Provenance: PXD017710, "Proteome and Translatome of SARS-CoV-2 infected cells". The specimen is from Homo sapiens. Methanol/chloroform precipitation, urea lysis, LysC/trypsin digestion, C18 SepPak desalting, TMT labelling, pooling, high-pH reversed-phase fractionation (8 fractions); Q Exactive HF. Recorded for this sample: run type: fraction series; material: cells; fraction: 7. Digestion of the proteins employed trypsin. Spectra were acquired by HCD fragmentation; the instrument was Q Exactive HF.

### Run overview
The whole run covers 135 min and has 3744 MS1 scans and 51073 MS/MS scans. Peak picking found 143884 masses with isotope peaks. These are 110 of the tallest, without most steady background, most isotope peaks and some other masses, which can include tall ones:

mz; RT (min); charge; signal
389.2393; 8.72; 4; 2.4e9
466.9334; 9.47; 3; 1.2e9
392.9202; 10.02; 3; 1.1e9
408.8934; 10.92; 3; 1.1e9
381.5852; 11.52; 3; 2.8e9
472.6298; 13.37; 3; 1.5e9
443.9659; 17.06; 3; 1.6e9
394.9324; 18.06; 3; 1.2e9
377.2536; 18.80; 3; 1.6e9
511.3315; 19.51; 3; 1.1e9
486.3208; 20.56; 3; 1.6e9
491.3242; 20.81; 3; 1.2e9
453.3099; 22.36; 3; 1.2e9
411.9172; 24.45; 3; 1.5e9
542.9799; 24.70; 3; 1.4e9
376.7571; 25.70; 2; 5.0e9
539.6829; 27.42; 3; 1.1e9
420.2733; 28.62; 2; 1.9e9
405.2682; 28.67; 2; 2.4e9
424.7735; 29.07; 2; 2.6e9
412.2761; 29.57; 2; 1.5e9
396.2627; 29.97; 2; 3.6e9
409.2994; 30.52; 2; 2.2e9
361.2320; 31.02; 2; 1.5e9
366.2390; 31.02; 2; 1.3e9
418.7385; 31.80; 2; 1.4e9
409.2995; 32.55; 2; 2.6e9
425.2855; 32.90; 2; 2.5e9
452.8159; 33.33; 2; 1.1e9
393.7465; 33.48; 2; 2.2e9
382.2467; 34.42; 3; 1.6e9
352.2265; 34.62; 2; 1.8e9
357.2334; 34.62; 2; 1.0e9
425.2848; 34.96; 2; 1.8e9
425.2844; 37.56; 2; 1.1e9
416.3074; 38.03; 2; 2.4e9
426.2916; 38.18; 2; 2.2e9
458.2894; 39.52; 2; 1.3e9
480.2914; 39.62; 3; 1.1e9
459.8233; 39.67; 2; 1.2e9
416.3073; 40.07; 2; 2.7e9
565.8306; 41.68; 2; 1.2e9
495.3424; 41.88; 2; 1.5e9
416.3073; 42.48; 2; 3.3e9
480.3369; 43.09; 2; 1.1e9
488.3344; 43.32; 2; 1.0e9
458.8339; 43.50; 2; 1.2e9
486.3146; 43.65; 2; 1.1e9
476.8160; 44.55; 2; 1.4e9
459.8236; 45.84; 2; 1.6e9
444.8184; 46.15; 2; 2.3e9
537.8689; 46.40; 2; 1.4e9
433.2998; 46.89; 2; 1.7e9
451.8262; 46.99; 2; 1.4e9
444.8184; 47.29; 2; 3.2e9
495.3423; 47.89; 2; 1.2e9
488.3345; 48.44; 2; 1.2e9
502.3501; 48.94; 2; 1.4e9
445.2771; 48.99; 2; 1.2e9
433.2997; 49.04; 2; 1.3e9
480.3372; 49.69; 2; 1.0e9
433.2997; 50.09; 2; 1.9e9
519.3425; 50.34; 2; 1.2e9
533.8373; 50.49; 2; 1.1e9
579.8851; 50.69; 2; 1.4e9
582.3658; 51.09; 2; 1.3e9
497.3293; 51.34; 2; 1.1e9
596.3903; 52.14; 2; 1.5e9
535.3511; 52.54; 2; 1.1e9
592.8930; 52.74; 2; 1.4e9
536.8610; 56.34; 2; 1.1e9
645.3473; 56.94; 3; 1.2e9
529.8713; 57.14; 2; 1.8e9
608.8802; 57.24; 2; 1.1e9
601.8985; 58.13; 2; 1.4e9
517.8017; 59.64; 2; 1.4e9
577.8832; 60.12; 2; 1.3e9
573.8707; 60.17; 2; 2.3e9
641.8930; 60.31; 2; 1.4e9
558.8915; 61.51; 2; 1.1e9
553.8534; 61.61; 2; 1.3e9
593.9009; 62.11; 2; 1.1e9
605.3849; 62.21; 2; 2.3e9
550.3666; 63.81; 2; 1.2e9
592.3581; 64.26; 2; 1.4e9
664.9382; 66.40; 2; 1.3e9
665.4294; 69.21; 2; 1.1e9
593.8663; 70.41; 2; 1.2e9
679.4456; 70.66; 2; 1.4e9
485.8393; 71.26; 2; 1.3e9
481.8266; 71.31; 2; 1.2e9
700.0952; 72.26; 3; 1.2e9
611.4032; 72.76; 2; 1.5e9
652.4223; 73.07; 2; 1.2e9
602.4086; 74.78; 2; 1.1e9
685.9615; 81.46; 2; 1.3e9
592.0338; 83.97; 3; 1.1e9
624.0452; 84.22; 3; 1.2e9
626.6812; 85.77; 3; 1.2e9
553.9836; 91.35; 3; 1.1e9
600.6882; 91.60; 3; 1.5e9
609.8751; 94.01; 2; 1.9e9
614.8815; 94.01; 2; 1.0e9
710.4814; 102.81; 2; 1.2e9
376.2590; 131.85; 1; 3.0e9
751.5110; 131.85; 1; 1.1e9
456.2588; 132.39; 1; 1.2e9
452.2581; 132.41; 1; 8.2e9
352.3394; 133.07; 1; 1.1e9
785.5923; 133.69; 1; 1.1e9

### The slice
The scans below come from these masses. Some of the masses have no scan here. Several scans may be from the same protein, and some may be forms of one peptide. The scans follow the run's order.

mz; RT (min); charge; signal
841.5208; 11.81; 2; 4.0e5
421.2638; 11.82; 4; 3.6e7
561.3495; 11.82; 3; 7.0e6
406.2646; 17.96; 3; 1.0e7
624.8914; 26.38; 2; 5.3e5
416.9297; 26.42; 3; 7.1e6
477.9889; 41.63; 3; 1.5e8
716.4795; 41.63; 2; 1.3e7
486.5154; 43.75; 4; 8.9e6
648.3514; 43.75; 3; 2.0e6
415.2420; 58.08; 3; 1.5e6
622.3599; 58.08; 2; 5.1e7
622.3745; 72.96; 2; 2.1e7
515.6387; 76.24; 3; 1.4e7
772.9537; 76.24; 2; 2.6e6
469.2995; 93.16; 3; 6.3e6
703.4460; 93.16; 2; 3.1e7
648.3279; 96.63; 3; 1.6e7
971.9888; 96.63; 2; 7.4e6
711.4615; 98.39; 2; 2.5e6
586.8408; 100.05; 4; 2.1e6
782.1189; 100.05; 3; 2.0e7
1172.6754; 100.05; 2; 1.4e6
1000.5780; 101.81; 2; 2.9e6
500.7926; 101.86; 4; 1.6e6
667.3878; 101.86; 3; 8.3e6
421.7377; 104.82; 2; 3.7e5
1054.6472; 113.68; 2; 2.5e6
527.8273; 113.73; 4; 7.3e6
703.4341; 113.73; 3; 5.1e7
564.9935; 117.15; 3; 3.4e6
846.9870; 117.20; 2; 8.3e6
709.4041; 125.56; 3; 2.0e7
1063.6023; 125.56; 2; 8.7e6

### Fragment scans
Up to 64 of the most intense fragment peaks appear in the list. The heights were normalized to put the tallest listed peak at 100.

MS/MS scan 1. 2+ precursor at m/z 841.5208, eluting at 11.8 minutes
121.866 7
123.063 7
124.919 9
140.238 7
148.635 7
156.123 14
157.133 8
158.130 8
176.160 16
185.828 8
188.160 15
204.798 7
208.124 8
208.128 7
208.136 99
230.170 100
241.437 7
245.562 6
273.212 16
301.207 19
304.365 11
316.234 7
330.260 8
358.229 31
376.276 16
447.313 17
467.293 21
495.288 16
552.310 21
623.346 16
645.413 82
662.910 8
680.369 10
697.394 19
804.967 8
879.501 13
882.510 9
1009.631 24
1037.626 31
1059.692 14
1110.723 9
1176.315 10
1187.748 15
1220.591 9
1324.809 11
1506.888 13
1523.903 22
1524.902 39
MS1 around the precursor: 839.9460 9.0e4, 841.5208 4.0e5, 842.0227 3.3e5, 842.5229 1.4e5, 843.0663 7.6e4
Peak identities: 230.170 is tag ion; 645.413 is y4; 1037.626 is b7; 358.229 is b2; 1009.631 is a7; 552.310 is b4; 467.293 is a3; 301.207 is b1; 447.313 is y2; 495.288 is b3; 376.276 is y1; 623.346 is b5; 273.212 is a1; 1187.748 is y8; 1059.692 is y6; 1324.809 is y9; 680.369 is b6; 662.910 is y9^2
Possible peptides:
- (tmt)-AGHGAGK(tmt)PTAK(tmt) (confidence 0.99)
From: Prolyl endopeptidase (PREP, P48147)

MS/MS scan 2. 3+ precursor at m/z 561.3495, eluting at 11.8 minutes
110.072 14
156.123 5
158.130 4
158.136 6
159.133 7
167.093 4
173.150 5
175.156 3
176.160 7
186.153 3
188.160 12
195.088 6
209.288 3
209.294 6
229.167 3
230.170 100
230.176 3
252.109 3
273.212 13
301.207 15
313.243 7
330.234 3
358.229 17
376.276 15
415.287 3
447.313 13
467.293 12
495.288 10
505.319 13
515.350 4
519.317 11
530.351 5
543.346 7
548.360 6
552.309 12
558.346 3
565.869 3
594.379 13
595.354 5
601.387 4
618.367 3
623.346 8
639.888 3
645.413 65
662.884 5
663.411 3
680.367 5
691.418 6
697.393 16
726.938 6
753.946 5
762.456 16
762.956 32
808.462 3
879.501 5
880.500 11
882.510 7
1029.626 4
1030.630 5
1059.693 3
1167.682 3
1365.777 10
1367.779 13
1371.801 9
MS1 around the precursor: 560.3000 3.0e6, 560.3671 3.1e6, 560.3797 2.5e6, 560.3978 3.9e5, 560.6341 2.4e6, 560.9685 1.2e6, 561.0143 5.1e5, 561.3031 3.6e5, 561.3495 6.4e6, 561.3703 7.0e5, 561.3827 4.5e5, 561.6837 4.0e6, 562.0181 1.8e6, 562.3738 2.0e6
Same neutral mass as scan 1, at another charge and at about the same time. Shared peaks include scan 1's b3, b4, b5, b6, y1, y2, y4 and y6.
Peak identities: 230.170 is tag ion; 645.413 is y4; 358.229 is b2; 376.276 is y1; 301.207 is b1; 110.072 is H immonium; 594.379 is y8^2; 447.313 is y2; 273.212 is a1; 552.309 is b4; 467.293 is a3; 519.317 is b7^2; 495.288 is b3; 623.346 is b5; 543.346 is int. GAGK(tmt); 548.360 is y3; 691.418 is y10^2; 530.351 is y6^2; 680.367 is b6; 595.354 is a5; 565.869 is y7^2; 330.234 is a2; 1059.693 is y6; 252.109 is int. GHG; 618.367 is b9^2
Possible peptides:
- (tmt)-AGHGAGK(tmt)PTAK(tmt) (confidence 0.99)
From: Prolyl endopeptidase (PREP, P48147)

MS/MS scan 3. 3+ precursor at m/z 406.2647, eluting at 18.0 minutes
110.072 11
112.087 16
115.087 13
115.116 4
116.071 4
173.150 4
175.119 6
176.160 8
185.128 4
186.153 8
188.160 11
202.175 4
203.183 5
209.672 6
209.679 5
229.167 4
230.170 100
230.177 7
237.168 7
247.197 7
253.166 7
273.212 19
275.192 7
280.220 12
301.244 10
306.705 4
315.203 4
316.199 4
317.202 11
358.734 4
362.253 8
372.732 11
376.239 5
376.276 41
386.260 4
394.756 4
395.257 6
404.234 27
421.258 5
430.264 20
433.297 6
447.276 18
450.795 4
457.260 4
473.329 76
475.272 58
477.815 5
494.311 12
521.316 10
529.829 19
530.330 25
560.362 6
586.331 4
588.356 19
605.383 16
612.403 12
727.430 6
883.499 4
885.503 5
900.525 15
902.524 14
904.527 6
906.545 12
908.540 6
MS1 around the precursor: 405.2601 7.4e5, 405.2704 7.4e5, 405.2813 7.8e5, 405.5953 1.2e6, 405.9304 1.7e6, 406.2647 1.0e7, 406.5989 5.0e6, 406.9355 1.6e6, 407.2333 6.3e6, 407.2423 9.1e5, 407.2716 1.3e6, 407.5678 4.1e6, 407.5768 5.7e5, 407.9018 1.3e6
Peak identities: 230.170 is tag ion; 473.329 is y2; 475.272 is b3; 376.276 is y1; 404.234 is b2; 588.356 is b4; 447.276 is a3; 112.087 is R-NH3 immonium; 612.403 is y3-NH3; 317.202 is b1; 372.732 is b5^2; 237.168 is y2^2; 560.362 is a4; 727.430 is b5-NH3; 376.239 is a2; 421.258 is b6^2; 450.795 is y6^2; 306.705 is y3-NH3^2; 457.260 is b3-H2O
Possible peptides:
- (tmt)-SSALRPK(tmt) (confidence 0.99)
From: Nucleosome-remodeling factor subunit BPTF (BPTF, Q12830)

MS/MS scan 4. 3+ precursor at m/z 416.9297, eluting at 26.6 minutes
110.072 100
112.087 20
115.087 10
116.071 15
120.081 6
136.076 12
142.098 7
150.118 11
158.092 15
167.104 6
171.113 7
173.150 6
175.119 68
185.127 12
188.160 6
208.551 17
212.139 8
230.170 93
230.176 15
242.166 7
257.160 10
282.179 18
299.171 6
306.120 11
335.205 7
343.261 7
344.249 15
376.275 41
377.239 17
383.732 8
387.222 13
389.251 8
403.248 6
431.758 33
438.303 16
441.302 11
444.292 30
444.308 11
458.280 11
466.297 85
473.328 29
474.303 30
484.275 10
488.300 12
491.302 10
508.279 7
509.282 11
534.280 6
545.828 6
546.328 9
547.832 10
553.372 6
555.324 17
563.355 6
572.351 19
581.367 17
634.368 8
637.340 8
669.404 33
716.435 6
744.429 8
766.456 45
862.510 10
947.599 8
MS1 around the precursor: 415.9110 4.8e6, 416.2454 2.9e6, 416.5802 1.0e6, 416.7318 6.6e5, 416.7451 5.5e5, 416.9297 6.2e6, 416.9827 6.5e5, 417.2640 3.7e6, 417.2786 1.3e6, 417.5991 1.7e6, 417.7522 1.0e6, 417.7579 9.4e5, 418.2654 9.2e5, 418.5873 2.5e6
Peak identities: 230.170 is tag ion; 466.297 is b2-NH3; 175.119 is y1; 766.456 is y7; 669.404 is y6; 431.758 is b6^2; 444.292 is y4; 112.087 is R-NH3 immonium; 572.351 is y5; 282.179 is b3-NH3^2; 555.324 is y5-NH3; 158.092 is y1-NH3; 488.300 is b7^2; 257.160 is y2-NH3; 862.510 is b6; 383.732 is y7^2; 335.205 is y6^2; 242.166 is b2^2; 563.355 is b3-NH3; 299.171 is int. QGL; 403.248 is b5^2
Possible peptides:
- (tmt)-PRPPQGLVR (confidence 0.99)
From: Mannosyl-oligosaccharide glucosidase (MOGS, Q13724)

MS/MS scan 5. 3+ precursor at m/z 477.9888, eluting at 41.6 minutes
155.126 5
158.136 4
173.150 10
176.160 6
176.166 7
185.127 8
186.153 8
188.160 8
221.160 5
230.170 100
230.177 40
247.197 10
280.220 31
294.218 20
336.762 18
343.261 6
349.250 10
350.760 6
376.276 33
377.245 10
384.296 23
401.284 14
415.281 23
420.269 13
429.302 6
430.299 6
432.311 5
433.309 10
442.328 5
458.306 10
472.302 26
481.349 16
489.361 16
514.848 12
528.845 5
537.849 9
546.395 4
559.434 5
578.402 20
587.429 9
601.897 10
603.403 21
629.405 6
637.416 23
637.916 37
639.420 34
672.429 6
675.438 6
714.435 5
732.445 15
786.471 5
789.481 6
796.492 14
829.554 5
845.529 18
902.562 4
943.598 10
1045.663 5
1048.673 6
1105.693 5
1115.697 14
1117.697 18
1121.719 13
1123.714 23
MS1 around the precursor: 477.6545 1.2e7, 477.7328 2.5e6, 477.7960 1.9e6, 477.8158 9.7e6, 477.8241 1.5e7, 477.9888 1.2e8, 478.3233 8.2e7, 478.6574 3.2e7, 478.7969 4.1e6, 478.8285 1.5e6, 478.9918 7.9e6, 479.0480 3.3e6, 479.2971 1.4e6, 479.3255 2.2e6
Peak identities: 230.170 is tag ion; 376.276 is y1; 472.302 is b5^2; 415.281 is b3^2; 603.403 is y4; 294.218 is b1^2; 845.529 is y6; 489.361 is y2; 732.445 is y5; 943.598 is b5; 587.429 is b1; 350.760 is b2^2; 714.435 is y5-H2O; 829.554 is b3; 528.845 is b6^2; 559.434 is a1
Possible peptides:
- (tmt)-K(tmt)LEGGIK(tmt) (confidence 0.95)
From: Nucleosome-remodeling factor subunit BPTF (BPTF, Q12830)

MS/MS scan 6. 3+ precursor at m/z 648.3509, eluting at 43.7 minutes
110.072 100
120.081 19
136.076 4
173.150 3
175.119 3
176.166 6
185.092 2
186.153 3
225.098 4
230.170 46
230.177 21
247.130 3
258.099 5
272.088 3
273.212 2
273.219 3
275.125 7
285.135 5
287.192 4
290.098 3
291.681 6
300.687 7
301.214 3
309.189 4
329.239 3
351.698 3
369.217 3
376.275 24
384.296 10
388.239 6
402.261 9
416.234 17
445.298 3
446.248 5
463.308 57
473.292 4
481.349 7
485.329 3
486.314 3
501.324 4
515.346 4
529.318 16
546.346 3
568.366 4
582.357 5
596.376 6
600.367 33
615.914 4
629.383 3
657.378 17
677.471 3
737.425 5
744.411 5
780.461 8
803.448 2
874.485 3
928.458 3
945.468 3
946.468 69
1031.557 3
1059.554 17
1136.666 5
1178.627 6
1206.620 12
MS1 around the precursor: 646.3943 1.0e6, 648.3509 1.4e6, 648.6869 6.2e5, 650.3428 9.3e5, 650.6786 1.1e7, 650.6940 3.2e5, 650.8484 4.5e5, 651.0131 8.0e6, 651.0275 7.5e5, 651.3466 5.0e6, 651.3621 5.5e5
Peak identities: 110.072 is H immonium; 946.468 is b7; 463.308 is y2; 230.170 is tag ion; 600.367 is y3; 376.275 is y1; 120.081 is F immonium; 416.234 is b2; 1059.554 is b8; 657.378 is b4; 529.318 is b3; 1206.620 is b9; 300.687 is y3^2; 275.125 is int. HH; 388.239 is a2; 291.681 is y3-H2O^2; 1178.627 is a9; 744.411 is b5; 582.357 is y3-H2O; 737.425 is y4; 285.135 is int. FH; 501.324 is a3; 287.192 is b1; 225.098 is int. HS; 1031.557 is a8; 369.217 is y4^2; 445.298 is y2-H2O; 928.458 is b7-H2O; 272.088 is int. SSD-H2O; 629.383 is a4; 247.130 is int. HH-CO; 290.098 is int. SSD
Possible peptides:
- (tmt)-GELQSSDLFHHSK(tmt) (confidence 0.99)
From: Procollagen-lysine,2-oxoglutarate 5-dioxygenase 1 (PLOD1, Q02809)

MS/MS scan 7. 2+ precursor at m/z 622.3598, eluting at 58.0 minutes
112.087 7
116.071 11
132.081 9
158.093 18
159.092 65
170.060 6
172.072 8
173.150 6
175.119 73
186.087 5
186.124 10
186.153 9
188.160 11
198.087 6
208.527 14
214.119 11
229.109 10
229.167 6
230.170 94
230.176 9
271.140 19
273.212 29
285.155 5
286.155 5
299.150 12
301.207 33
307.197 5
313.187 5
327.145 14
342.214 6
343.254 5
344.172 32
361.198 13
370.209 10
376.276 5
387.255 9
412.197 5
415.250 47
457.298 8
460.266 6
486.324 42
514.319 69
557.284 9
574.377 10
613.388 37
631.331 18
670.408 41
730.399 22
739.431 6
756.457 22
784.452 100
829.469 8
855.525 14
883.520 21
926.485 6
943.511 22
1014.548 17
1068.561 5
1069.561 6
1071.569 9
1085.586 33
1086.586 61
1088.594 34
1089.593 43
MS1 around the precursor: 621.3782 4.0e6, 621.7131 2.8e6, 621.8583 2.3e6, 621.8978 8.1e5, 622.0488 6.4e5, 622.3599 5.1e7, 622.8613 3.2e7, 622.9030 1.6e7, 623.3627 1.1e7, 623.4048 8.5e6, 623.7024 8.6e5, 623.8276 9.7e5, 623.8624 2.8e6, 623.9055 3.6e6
Peak identities: 784.452 is b6; 230.170 is tag ion; 175.119 is y1; 514.319 is b3; 159.092 is W immonium; 415.250 is b2; 486.324 is a3; 670.408 is b5; 613.388 is b4; 301.207 is b1; 344.172 is y2-NH3; 273.212 is a1; 943.511 is y8; 730.399 is y6; 756.457 is a6; 883.520 is b7; 271.140 is int. VGN; 631.331 is y5; 158.093 is y1-NH3; 855.525 is a7; 361.198 is y2; 214.119 is int. NV; 186.124 is int. NV-CO; 370.209 is int. NVVG; 557.284 is y4-NH3; 387.255 is a2; 829.469 is y7; 172.072 is int. GN; 112.087 is R-NH3 immonium; 926.485 is y8-NH3; 460.266 is y3; 286.155 is int. VW; 313.187 is int. NVV
Possible peptides:
- (tmt)-ANVVGNVWR (confidence 0.99)
From: Mannosyl-oligosaccharide glucosidase (MOGS, Q13724)

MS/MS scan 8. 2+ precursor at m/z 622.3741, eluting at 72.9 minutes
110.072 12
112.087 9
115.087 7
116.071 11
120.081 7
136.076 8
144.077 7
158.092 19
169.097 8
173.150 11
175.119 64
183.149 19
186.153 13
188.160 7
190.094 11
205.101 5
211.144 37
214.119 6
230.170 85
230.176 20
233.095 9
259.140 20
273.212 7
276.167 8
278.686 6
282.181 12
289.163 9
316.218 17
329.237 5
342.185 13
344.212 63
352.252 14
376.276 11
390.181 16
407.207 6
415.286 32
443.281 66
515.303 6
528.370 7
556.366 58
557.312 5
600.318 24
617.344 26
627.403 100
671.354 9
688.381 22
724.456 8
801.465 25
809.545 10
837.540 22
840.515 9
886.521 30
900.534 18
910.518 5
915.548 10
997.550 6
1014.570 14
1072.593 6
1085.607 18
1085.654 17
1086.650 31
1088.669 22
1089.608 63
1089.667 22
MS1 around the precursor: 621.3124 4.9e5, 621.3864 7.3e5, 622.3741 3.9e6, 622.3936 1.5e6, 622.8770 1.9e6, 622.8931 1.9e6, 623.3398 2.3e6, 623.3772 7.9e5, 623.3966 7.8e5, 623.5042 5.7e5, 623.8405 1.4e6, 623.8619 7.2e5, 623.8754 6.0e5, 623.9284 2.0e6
Peak identities: 627.403 is b4; 230.170 is tag ion; 443.281 is b2; 175.119 is y1; 344.212 is b1; 556.366 is b3; 211.144 is int. PL; 415.286 is a2; 617.344 is y5; 801.465 is y7; 600.318 is y5-NH3; 837.540 is b6; 688.381 is y6; 259.140 is y2-NH3; 158.092 is y1-NH3; 183.149 is int. PL-CO; 900.534 is y8; 316.218 is a1; 390.181 is y3-NH3; 342.185 is int. PLM; 282.181 is int. IAP; 809.545 is a6; 233.095 is int. MT; 112.087 is R-NH3 immonium; 671.354 is y6-NH3; 724.456 is b5; 276.167 is y2; 169.097 is int. AP; 528.370 is a3; 407.207 is y3; 205.101 is int. MT-CO
Possible peptides:
- (tmt)-NVIAPLMTR (confidence 0.99)
From: Procollagen-lysine,2-oxoglutarate 5-dioxygenase 1 (PLOD1, Q02809)

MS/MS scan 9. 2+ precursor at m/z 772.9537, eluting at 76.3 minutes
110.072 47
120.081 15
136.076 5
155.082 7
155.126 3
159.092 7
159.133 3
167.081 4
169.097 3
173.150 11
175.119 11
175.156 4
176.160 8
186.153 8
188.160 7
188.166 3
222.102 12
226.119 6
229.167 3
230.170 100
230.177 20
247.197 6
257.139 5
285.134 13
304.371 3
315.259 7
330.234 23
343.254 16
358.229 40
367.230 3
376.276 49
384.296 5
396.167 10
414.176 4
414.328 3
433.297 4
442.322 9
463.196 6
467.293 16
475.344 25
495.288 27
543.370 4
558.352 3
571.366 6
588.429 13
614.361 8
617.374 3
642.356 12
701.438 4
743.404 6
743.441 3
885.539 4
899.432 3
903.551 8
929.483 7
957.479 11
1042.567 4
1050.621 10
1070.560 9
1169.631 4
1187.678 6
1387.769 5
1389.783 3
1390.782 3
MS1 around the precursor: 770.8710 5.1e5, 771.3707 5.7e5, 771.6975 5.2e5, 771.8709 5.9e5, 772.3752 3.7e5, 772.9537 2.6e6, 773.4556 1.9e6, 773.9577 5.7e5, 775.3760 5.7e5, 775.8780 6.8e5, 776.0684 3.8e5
Peak identities: 230.170 is tag ion; 376.276 is y1; 110.072 is H immonium; 358.229 is b1; 495.288 is b2; 475.344 is y2; 330.234 is a1; 467.293 is a2; 120.081 is F immonium; 588.429 is y3; 285.134 is int. HF; 642.356 is b3; 957.479 is b5; 396.167 is int. HFE-H2O; 1050.621 is y6; 1070.560 is b6; 903.551 is y5; 614.361 is a3; 929.483 is a5; 159.092 is W immonium; 1187.678 is y7; 463.196 is int. FEW; 257.139 is int. HF-CO; 1169.631 is b7; 885.539 is y5-H2O; 414.176 is int. HFE; 1042.567 is a6
Possible peptides:
- (tmt)-QHFEWLVK(tmt) (confidence 0.99)
From: Prolyl endopeptidase (PREP, P48147)

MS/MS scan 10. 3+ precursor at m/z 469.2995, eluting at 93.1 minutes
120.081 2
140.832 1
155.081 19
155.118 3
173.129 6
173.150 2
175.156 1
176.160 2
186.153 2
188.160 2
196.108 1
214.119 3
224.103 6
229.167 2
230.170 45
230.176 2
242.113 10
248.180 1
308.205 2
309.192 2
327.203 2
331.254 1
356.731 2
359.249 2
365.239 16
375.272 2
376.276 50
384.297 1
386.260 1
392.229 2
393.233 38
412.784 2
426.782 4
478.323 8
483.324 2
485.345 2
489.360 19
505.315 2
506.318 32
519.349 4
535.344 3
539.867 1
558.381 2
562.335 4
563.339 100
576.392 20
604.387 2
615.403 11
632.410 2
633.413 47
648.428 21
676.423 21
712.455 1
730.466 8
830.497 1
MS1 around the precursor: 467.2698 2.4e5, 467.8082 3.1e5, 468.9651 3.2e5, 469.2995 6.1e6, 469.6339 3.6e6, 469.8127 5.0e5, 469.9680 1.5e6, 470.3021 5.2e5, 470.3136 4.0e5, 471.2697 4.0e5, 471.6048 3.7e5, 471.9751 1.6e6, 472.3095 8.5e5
Peak identities: 563.339 is b3; 376.276 is y1; 633.413 is y4; 230.170 is tag ion; 393.233 is b1; 506.318 is b2; 676.423 is b4; 648.428 is a4; 576.392 is y3; 155.081 is int. PG; 489.360 is y2; 365.239 is a1; 615.403 is y4-H2O; 242.113 is int. PGS; 478.323 is a2; 730.466 is y5; 224.103 is int. PGS-H2O; 535.344 is a3; 356.731 is y5-H2O^2; 558.381 is y3-H2O; 359.249 is y1-NH3; 308.205 is y4-H2O^2; 830.497 is b6; 712.455 is y5-H2O
Possible peptides:
- (tmt)-YLGLPGSLK(tmt) (confidence 0.99)
From: Mannosyl-oligosaccharide glucosidase (MOGS, Q13724)

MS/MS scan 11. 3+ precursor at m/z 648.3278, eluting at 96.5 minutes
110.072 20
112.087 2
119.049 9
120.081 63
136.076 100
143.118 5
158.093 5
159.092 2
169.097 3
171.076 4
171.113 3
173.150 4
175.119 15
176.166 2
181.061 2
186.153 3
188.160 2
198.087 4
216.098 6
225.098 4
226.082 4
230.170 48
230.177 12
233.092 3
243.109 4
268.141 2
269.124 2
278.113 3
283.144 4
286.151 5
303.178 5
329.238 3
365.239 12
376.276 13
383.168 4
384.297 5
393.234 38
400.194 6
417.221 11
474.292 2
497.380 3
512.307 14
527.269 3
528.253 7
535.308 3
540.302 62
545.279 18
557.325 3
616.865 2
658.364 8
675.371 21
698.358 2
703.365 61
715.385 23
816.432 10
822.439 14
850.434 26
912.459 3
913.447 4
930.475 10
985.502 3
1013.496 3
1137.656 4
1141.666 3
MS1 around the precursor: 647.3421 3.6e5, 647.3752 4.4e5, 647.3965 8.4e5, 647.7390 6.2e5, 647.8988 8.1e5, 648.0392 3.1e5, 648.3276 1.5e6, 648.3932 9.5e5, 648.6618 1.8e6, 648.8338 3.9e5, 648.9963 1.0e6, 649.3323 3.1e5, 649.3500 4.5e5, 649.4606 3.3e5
Peak identities: 136.076 is Y immonium; 120.081 is F immonium; 540.302 is b2; 703.365 is b3; 230.170 is tag ion; 393.234 is b1; 850.434 is b4; 715.385 is y6; 675.371 is a3; 545.279 is y4; 175.119 is y1; 512.307 is a2; 822.439 is a4; 365.239 is a1; 417.221 is y3; 816.432 is y7; 930.475 is y8; 658.364 is y5; 528.253 is y4-NH3; 400.194 is y3-NH3; 216.098 is int. NT; 158.093 is y1-NH3; 286.151 is y2-NH3; 303.178 is y2; 143.118 is int. GL-CO; 913.447 is y8-NH3; 198.087 is int. NT-H2O; 243.109 is int. QN; 1013.496 is b5; 985.502 is a5; 278.113 is int. YN; 527.269 is y4-H2O; 912.459 is y8-H2O; 171.113 is int. GL; 112.087 is R-NH3 immonium; 698.358 is y6-NH3
Possible peptides:
- (tmt)-YFYFYNTGLQNQR (confidence 0.99)
From: Prolyl endopeptidase (PREP, P48147)

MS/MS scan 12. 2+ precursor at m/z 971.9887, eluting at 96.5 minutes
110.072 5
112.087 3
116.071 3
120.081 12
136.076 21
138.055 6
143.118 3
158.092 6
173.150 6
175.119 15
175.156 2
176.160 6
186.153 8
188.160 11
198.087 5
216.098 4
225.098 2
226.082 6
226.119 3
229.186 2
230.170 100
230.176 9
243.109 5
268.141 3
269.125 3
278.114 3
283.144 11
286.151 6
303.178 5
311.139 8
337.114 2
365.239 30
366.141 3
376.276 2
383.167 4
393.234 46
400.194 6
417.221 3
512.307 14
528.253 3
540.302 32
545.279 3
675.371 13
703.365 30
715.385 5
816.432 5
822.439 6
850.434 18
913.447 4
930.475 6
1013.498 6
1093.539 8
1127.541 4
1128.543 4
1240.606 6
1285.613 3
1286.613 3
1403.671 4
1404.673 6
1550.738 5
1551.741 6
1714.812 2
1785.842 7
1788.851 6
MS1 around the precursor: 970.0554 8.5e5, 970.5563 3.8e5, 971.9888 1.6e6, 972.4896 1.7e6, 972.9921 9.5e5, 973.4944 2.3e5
The same neutral mass as scan 11, at another charge and at about the same time. Recurring here: that scan's b5, y1, y2, y3, y4, y6, y7 and y8.
Peak identities: 230.170 is tag ion; 393.234 is b1; 540.302 is b2; 365.239 is a1; 703.365 is b3; 136.076 is Y immonium; 850.434 is b4; 175.119 is y1; 512.307 is a2; 675.371 is a3; 120.081 is F immonium; 283.144 is int. FY-CO; 311.139 is int. FY; 1093.539 is y9; 822.439 is a4; 1551.741 is y12 M+1; 1013.498 is b5; 930.475 is y8; 1240.606 is y10; 286.151 is y2-NH3; 158.092 is y1-NH3; 1404.673 is y11 M+1; 400.194 is y3-NH3; 715.385 is y6; 816.432 is y7; 198.087 is int. NT-H2O; 1550.738 is y12; 303.178 is y2; 243.109 is int. QN; 1403.671 is y11; 216.098 is int. NT; 1128.543 is b6 M+1; 1127.541 is b6; 913.447 is y8-NH3; 417.221 is y3; 1286.613 is b8 M+1; 545.279 is y4; 278.114 is int. YN; 1285.613 is b8; 112.087 is R-NH3 immonium; 528.253 is y4-NH3
Possible peptides:
- (tmt)-YFYFYNTGLQNQR (confidence 0.99)
From: Prolyl endopeptidase (PREP, P48147)

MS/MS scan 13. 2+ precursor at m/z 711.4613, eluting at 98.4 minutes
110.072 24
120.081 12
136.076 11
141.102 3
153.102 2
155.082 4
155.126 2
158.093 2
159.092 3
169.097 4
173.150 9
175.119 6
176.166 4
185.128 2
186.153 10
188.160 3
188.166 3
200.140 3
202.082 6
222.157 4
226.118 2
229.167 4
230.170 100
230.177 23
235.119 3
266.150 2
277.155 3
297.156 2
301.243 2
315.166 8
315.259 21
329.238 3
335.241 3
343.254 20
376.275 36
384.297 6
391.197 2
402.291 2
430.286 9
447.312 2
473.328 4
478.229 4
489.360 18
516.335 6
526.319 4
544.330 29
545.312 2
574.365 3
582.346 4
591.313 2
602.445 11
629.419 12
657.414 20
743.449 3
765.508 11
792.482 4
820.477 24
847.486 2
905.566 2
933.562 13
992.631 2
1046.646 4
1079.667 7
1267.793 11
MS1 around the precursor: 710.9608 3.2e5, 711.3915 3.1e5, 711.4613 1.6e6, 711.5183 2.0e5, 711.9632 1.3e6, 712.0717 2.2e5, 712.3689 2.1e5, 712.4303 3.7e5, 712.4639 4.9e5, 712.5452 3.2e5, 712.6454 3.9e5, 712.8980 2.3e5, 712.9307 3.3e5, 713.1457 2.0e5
Peak identities: 230.170 is tag ion; 376.275 is y1; 544.330 is b3; 820.477 is b5; 315.259 is a1; 657.414 is b4; 343.254 is b1; 489.360 is y2; 933.562 is b6; 629.419 is a4; 765.508 is y4; 602.445 is y3; 136.076 is Y immonium; 430.286 is b2; 315.166 is int. SNI; 1079.667 is y7; 202.082 is int. SN; 516.335 is a3; 792.482 is a5; 1046.646 is b7; 526.319 is b3-H2O; 478.229 is int. SNIY; 277.155 is int. IY; 402.291 is a2; 905.566 is a6; 297.156 is int. SNI-H2O; 391.197 is int. NIY; 992.631 is y6
Possible peptides:
- (tmt)-ISNIYLIK(tmt) (confidence 0.99)
From: Procollagen-lysine,2-oxoglutarate 5-dioxygenase 1 (PLOD1, Q02809)

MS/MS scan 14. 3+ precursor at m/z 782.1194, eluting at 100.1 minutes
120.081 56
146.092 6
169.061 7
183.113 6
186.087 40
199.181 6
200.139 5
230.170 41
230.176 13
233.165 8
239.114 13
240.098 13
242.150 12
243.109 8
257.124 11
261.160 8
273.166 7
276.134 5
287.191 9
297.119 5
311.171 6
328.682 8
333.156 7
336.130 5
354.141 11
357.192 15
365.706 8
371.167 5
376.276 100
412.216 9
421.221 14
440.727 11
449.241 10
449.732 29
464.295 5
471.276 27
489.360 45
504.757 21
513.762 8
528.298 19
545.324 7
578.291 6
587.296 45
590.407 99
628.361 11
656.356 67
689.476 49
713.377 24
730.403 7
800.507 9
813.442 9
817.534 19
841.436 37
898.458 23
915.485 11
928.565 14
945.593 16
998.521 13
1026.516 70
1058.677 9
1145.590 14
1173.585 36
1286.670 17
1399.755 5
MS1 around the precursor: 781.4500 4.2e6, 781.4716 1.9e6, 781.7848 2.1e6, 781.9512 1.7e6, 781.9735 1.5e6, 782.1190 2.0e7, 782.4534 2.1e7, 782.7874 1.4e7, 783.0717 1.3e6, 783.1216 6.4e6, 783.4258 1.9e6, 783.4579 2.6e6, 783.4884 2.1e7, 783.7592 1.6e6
Peak identities: 376.276 is y1; 590.407 is y3; 1026.516 is b9; 656.356 is b5; 120.081 is F immonium; 689.476 is y4; 489.360 is y2; 230.170 is tag ion; 186.087 is int. GQ; 841.436 is b7; 1173.585 is b10; 471.276 is b3; 713.377 is b6; 898.458 is b8; 528.298 is b4; 817.534 is y5; 1286.670 is b11; 945.593 is y6; 928.565 is y6-NH3; 1145.590 is a10; 998.521 is a9; 242.150 is int. IQ; 628.361 is a5; 257.124 is int. QQ; 800.507 is y5-NH3; 813.442 is a7; 1058.677 is y7; 287.191 is b1; 243.109 is int. GQG; 233.165 is int. FL-CO; 261.160 is int. FL; 333.156 is int. GQF; 464.295 is y6-H2O^2; 1399.755 is b12; 371.167 is int. GQGQ; 276.134 is int. QF
Possible peptides:
- (tmt)-GPSGQGQGQFLIQQVTLK(tmt) (confidence 0.99)
From: Mannosyl-oligosaccharide glucosidase (MOGS, Q13724)

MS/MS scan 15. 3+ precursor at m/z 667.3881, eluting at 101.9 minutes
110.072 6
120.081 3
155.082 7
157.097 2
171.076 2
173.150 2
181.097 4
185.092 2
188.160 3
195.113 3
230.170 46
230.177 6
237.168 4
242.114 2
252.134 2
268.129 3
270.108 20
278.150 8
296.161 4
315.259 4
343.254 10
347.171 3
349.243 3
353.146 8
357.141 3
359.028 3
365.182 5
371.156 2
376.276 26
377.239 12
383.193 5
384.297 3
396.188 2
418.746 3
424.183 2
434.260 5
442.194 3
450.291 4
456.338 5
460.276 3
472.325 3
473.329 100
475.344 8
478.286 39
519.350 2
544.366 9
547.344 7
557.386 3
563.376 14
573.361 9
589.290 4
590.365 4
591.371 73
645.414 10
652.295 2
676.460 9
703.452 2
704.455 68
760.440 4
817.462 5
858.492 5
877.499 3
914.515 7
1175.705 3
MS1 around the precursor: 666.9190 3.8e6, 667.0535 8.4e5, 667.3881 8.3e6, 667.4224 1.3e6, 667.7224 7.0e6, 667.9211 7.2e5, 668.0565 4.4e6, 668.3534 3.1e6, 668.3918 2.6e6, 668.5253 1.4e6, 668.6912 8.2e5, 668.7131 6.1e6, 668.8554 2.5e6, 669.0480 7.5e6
Peak identities: 473.329 is y2; 591.371 is b3; 704.455 is b4; 230.170 is tag ion; 478.286 is b2; 376.276 is y1; 270.108 is int. PGD; 563.376 is a3; 377.239 is b1; 645.414 is y4; 544.366 is y3; 676.460 is a4; 573.361 is b3-H2O; 278.150 is int. PPT-H2O; 155.082 is int. PG; 914.515 is y7; 817.462 is y6; 383.193 is int. PPTS; 450.291 is a2; 237.168 is y2^2; 760.440 is y5; 296.161 is int. PPT; 460.276 is b2-H2O; 349.243 is a1; 195.113 is int. PP; 357.141 is int. SPGD; 442.194 is int. PGDTA; 120.081 is F immonium; 242.114 is int. SPG; 371.156 is int. PGDT; 185.092 is int. SP; 157.097 is int. SP-CO
Possible peptides:
- (tmt)-FTLLPPTSPGDTAPK(tmt) (confidence 0.99)
From: Mannosyl-oligosaccharide glucosidase (MOGS, Q13724)

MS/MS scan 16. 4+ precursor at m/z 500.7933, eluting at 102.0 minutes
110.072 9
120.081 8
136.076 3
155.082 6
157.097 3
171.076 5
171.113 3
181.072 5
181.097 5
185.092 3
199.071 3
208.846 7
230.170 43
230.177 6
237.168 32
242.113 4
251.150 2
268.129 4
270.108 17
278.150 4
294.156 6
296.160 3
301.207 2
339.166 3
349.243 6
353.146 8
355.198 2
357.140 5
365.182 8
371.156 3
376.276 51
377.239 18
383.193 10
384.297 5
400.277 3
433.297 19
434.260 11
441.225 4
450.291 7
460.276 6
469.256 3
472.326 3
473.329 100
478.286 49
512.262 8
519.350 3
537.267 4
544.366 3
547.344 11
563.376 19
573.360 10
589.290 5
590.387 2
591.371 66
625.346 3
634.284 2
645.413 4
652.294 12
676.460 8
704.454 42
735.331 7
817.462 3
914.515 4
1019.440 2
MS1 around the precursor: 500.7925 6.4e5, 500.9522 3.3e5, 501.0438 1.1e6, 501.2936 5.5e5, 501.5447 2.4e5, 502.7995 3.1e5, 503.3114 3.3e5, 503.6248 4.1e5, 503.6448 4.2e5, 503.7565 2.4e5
The same neutral mass as scan 15, in a different charge state and at about the same time. Shared peaks include that scan's b4, y1, y2, y2^2, y3, y4, y6 and y7.
Peak identities: 473.329 is y2; 591.371 is b3; 376.276 is y1; 478.286 is b2; 230.170 is tag ion; 704.454 is b4; 237.168 is y2^2; 563.376 is a3; 377.239 is b1; 270.108 is int. PGD; 383.193 is int. PPTS; 573.360 is b3-H2O; 676.460 is a4; 120.081 is F immonium; 450.291 is a2; 349.243 is a1; 460.276 is b2-H2O; 155.082 is int. PG; 357.140 is int. SPGD; 537.267 is int. PPTSPG; 278.150 is int. PPT-H2O; 914.515 is y7; 645.413 is y4; 242.113 is int. SPG; 296.160 is int. PPT; 544.366 is y3; 185.092 is int. SP; 817.462 is y6; 157.097 is int. SP-CO; 371.156 is int. PGDT
Possible peptides:
- (tmt)-FTLLPPTSPGDTAPK(tmt) (confidence 0.99)
From: Mannosyl-oligosaccharide glucosidase (MOGS, Q13724)

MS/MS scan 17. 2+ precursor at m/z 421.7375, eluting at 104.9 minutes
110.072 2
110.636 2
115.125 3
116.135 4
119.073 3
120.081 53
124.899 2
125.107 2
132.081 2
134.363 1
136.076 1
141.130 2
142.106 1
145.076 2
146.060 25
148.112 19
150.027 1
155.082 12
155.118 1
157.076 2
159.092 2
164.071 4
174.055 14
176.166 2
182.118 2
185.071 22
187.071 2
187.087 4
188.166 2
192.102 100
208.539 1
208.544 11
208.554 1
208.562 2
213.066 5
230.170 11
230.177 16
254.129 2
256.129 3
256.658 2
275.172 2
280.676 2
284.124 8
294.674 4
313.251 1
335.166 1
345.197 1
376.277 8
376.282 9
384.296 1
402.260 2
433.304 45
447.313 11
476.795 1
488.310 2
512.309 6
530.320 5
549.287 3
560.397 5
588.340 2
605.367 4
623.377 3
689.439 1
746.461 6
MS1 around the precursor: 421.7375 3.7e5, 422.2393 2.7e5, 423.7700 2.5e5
Peak identities: none
Possible peptides: unknown

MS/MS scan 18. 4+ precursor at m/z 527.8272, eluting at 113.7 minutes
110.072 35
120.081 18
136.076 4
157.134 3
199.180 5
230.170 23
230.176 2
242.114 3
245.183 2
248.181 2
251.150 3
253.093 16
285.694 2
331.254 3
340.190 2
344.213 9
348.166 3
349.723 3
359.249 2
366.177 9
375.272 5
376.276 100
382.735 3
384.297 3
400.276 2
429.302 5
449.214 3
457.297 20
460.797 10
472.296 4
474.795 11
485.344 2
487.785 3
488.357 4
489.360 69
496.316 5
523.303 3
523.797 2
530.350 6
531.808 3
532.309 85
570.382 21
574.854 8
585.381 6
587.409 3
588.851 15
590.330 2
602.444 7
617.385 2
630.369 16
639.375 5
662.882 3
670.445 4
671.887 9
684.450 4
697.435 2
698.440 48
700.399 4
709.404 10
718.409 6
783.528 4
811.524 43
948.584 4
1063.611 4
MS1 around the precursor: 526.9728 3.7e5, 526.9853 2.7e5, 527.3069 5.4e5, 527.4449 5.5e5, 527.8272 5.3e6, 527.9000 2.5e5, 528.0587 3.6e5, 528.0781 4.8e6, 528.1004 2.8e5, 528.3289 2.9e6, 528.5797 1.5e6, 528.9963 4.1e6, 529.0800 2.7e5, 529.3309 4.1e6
Peak identities: 376.276 is y1; 532.309 is b7^2; 489.360 is y2; 698.440 is b4; 811.524 is b5; 110.072 is H immonium; 230.170 is tag ion; 570.382 is b3; 457.297 is b2; 630.369 is b9-H2O^2; 253.093 is int. HD; 588.851 is b8^2; 474.795 is b6^2; 709.404 is b11-H2O^2; 366.177 is int. LHD; 344.213 is b1; 602.444 is y3; 718.409 is b11^2; 429.302 is a2; 639.375 is b9^2; 783.528 is a5; 948.584 is b6; 670.445 is a4; 1063.611 is b7; 523.303 is b7-H2O^2; 251.150 is int. LH; 245.183 is y2^2; 359.249 is y1-NH3; 523.797 is b7-NH3^2
Possible peptides:
- (tmt)-NILQLHDLTTGALLK(tmt) (confidence 0.99)
From: Prolyl endopeptidase (PREP, P48147)

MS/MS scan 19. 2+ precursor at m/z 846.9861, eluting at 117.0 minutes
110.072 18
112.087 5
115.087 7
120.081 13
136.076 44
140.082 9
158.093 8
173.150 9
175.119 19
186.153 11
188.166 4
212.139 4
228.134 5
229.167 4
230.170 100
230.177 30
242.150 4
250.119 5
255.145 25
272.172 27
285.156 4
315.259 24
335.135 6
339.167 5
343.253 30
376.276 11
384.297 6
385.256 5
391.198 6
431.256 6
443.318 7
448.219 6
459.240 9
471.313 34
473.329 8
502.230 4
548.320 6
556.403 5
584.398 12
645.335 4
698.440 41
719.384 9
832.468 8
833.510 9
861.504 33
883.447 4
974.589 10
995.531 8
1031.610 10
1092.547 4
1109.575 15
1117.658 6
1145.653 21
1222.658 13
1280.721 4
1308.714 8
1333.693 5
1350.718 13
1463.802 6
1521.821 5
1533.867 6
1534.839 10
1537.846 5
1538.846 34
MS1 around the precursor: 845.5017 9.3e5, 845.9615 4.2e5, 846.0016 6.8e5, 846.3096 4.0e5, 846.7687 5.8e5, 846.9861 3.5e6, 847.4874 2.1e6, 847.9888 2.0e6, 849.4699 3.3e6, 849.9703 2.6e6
Peak identities: 230.170 is tag ion; 136.076 is Y immonium; 698.440 is b4; 471.313 is b2; 861.504 is b5; 343.253 is b1; 272.172 is y2; 255.145 is y2-NH3; 315.259 is a1; 1145.653 is b8; 175.119 is y1; 1109.575 is y9; 1222.658 is y10; 1350.718 is y11; 584.398 is b3; 1031.610 is b7; 974.589 is b6; 719.384 is y6; 833.510 is a5; 995.531 is y8; 1308.714 is b9; 832.468 is y7; 158.093 is y1-NH3; 443.318 is a2; 548.320 is y4; 335.135 is int. GNY; 391.198 is int. LNY; 448.219 is int. NYLG; 1117.658 is a8; 1333.693 is y11-NH3; 556.403 is a3; 385.256 is y3; 112.087 is R-NH3 immonium; 228.134 is int. LN; 645.335 is y5-NH3; 1092.547 is y9-NH3; 242.150 is int. QL; 1280.721 is a9; 285.156 is int. LGN
Possible peptides:
- (tmt)-LQLNYLGNYIPR (confidence 0.99)
From: Procollagen-lysine,2-oxoglutarate 5-dioxygenase 1 (PLOD1, Q02809)

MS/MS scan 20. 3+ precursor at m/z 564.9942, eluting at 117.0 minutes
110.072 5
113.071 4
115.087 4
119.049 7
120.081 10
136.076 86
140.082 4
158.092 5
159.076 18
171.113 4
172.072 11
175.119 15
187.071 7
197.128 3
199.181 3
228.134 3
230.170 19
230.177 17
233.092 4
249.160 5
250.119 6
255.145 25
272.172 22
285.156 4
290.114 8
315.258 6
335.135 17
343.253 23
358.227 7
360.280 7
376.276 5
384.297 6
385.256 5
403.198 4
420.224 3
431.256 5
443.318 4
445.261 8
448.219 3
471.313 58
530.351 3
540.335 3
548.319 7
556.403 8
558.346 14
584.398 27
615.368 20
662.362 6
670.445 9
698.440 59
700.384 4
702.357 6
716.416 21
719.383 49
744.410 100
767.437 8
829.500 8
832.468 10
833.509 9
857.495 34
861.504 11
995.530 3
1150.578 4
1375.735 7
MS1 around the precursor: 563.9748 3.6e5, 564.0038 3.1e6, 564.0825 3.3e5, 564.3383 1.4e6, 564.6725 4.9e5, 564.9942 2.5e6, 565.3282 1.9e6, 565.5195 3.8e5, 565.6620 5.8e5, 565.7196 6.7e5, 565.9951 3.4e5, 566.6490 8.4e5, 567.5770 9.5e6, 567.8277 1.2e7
Same neutral mass as scan 19, in a different charge state and at about the same time. Shared peaks include scan 19's b5, y1, y2, y3, y4, y6, y7 and y8.
Peak identities: 136.076 is Y immonium; 698.440 is b4; 471.313 is b2; 719.383 is y6; 584.398 is b3; 255.145 is y2-NH3; 343.253 is b1; 272.172 is y2; 230.170 is tag ion; 335.135 is int. GNY; 175.119 is y1; 172.072 is int. GN; 861.504 is b5; 832.468 is y7; 833.509 is a5; 670.445 is a4; 556.403 is a3; 548.319 is y4; 315.258 is a1; 662.362 is y5; 702.357 is y6-NH3; 385.256 is y3; 158.092 is y1-NH3; 443.318 is a2; 171.113 is int. LG; 285.156 is int. LGN; 448.219 is int. NYLG; 995.530 is y8; 228.134 is int. LN
Possible peptides:
- (tmt)-LQLNYLGNYIPR (confidence 0.99)
From: Procollagen-lysine,2-oxoglutarate 5-dioxygenase 1 (PLOD1, Q02809)

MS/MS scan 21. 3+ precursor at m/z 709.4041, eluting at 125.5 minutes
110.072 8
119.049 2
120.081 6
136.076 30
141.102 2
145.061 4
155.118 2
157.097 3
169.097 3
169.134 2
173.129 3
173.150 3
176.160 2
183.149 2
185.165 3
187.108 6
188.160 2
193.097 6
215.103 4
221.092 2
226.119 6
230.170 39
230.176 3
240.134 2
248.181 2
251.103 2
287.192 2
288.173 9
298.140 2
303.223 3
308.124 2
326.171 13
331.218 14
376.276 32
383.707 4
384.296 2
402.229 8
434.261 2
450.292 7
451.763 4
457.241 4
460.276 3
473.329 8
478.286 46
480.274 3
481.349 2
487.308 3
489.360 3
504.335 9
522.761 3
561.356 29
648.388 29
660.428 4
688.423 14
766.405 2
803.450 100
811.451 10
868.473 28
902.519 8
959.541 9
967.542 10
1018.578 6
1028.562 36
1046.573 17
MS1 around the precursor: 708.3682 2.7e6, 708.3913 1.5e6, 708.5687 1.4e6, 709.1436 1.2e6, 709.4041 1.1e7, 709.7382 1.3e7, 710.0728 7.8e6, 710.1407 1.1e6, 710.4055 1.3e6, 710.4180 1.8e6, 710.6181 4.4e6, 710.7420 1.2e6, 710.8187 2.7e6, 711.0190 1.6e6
Peak identities: 803.450 is b5; 478.286 is b2; 230.170 is tag ion; 1028.562 is b8-H2O; 376.276 is y1; 136.076 is Y immonium; 648.388 is y4; 561.356 is y3; 868.473 is y6; 1046.573 is b8; 688.423 is b4; 331.218 is b1; 326.171 is int. PLD; 811.451 is y5; 967.542 is y7; 959.541 is b7; 504.335 is y2; 902.519 is b6; 450.292 is a2; 120.081 is F immonium; 193.097 is int. GY-CO; 1018.578 is a8; 187.108 is int. DV-CO; 660.428 is a4; 215.103 is int. DV; 145.061 is int. GS; 487.308 is y2-NH3; 460.276 is b2-H2O; 303.223 is a1; 157.097 is int. VG; 308.124 is int. GYS; 221.092 is int. GY; 251.103 is int. YS
Possible peptides:
- (tmt)-TFPLDVGSIVGYSGQK(tmt) (confidence 0.99)
From: Prolyl endopeptidase (PREP, P48147)

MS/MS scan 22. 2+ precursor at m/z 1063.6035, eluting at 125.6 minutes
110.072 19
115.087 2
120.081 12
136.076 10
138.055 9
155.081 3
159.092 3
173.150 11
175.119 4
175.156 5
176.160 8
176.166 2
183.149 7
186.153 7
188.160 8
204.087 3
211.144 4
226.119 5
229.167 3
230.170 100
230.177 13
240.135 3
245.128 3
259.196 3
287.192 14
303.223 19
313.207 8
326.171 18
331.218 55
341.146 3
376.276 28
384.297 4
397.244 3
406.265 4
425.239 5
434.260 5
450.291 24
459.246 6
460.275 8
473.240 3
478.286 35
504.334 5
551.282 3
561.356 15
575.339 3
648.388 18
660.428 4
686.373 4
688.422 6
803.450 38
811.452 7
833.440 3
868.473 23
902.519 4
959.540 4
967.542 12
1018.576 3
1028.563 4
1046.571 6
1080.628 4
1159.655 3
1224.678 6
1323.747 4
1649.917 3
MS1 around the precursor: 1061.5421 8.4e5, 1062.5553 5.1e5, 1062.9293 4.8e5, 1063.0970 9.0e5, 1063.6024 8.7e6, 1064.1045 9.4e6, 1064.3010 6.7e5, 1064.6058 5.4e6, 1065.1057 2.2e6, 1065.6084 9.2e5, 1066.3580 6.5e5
Same neutral mass as scan 21, at another charge and at about the same time. The peaks in common include scan 21's b8, y1, y2, y3, y4, y5, y6 and y7.
Peak identities: 230.170 is tag ion; 331.218 is b1; 803.450 is b5; 478.286 is b2; 376.276 is y1; 450.291 is a2; 868.473 is y6; 303.223 is a1; 648.388 is y4; 326.171 is int. PLD; 561.356 is y3; 967.542 is y7; 120.081 is F immonium; 136.076 is Y immonium; 460.275 is b2-H2O; 811.452 is y5; 183.149 is int. PL-CO; 1046.571 is b8; 688.422 is b4; 1224.678 is y10; 504.334 is y2; 425.239 is int. PLDV; 1323.747 is y11; 211.144 is int. PL; 660.428 is a4; 902.519 is b6; 1028.563 is b8-H2O; 959.540 is b7; 1080.628 is y8; 473.240 is int. FPLD; 575.339 is b3; 1018.576 is a8; 1159.655 is b9; 245.128 is int. FP
Possible peptides:
- (tmt)-TFPLDVGSIVGYSGQK(tmt) (confidence 0.99)
From: Prolyl endopeptidase (PREP, P48147)

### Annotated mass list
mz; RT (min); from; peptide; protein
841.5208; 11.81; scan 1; (tmt)-AGHGAGK(tmt)PTAK(tmt); PREP
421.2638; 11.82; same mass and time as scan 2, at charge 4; (tmt)-AGHGAGK(tmt)PTAK(tmt); PREP
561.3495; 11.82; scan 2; (tmt)-AGHGAGK(tmt)PTAK(tmt); PREP
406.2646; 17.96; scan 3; (tmt)-SSALRPK(tmt); BPTF
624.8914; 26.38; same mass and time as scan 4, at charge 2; (tmt)-PRPPQGLVR; MOGS
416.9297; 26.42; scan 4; (tmt)-PRPPQGLVR; MOGS
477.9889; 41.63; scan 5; (tmt)-K(tmt)LEGGIK(tmt); BPTF
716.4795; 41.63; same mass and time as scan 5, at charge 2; (tmt)-K(tmt)LEGGIK(tmt); BPTF
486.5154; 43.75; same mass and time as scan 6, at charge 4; (tmt)-GELQSSDLFHHSK(tmt); PLOD1
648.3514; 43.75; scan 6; (tmt)-GELQSSDLFHHSK(tmt); PLOD1
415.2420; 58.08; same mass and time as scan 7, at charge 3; (tmt)-ANVVGNVWR; MOGS
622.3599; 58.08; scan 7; (tmt)-ANVVGNVWR; MOGS
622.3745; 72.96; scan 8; (tmt)-NVIAPLMTR; PLOD1
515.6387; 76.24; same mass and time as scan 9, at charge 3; (tmt)-QHFEWLVK(tmt); PREP
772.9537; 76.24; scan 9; (tmt)-QHFEWLVK(tmt); PREP
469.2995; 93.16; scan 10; (tmt)-YLGLPGSLK(tmt); MOGS
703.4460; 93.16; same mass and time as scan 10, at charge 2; (tmt)-YLGLPGSLK(tmt); MOGS
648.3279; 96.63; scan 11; (tmt)-YFYFYNTGLQNQR; PREP
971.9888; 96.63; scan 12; (tmt)-YFYFYNTGLQNQR; PREP
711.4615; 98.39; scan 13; (tmt)-ISNIYLIK(tmt); PLOD1
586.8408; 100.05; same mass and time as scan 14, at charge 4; (tmt)-GPSGQGQGQFLIQQVTLK(tmt); MOGS
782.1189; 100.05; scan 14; (tmt)-GPSGQGQGQFLIQQVTLK(tmt); MOGS
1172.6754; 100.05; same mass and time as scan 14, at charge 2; (tmt)-GPSGQGQGQFLIQQVTLK(tmt); MOGS
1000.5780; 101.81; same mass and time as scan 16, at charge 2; (tmt)-FTLLPPTSPGDTAPK(tmt); MOGS
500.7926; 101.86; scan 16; (tmt)-FTLLPPTSPGDTAPK(tmt); MOGS
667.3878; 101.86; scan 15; (tmt)-FTLLPPTSPGDTAPK(tmt); MOGS
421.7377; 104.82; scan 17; unlabelled; -
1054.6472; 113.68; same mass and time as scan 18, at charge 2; (tmt)-NILQLHDLTTGALLK(tmt); PREP
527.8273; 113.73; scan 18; (tmt)-NILQLHDLTTGALLK(tmt); PREP
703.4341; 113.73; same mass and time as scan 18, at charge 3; (tmt)-NILQLHDLTTGALLK(tmt); PREP
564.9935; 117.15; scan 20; (tmt)-LQLNYLGNYIPR; PLOD1
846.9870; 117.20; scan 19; (tmt)-LQLNYLGNYIPR; PLOD1
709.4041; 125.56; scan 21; (tmt)-TFPLDVGSIVGYSGQK(tmt); PREP
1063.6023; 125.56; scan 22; (tmt)-TFPLDVGSIVGYSGQK(tmt); PREP

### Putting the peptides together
- Scans 1, 2, 9, 11, 12, 18, 21 and 22: 5 peptides of Prolyl endopeptidase (PREP, P48147). These scans cover residues 86-98, 359-389, 606-613 and 678-688 of its 710 residues.
- Scans 3 and 5: 2 peptides of Nucleosome-remodeling factor subunit BPTF (BPTF, Q12830). These scans cover residues 1209-1215 and 1990-1996 of its 3046 residues.
- Scans 4, 7, 10, 14, 15 and 16: 5 peptides of Mannosyl-oligosaccharide glucosidase (MOGS, Q13724). These scans cover residues 242-256, 297-305, 310-327, 666-674 and 789-797 of its 837 residues.
- Scans 6, 8, 13, 19 and 20: 4 peptides of Procollagen-lysine,2-oxoglutarate 5-dioxygenase 1 (PLOD1, Q02809). These scans cover residues 248-259, 402-410, 451-458 and 464-476 of its 727 residues.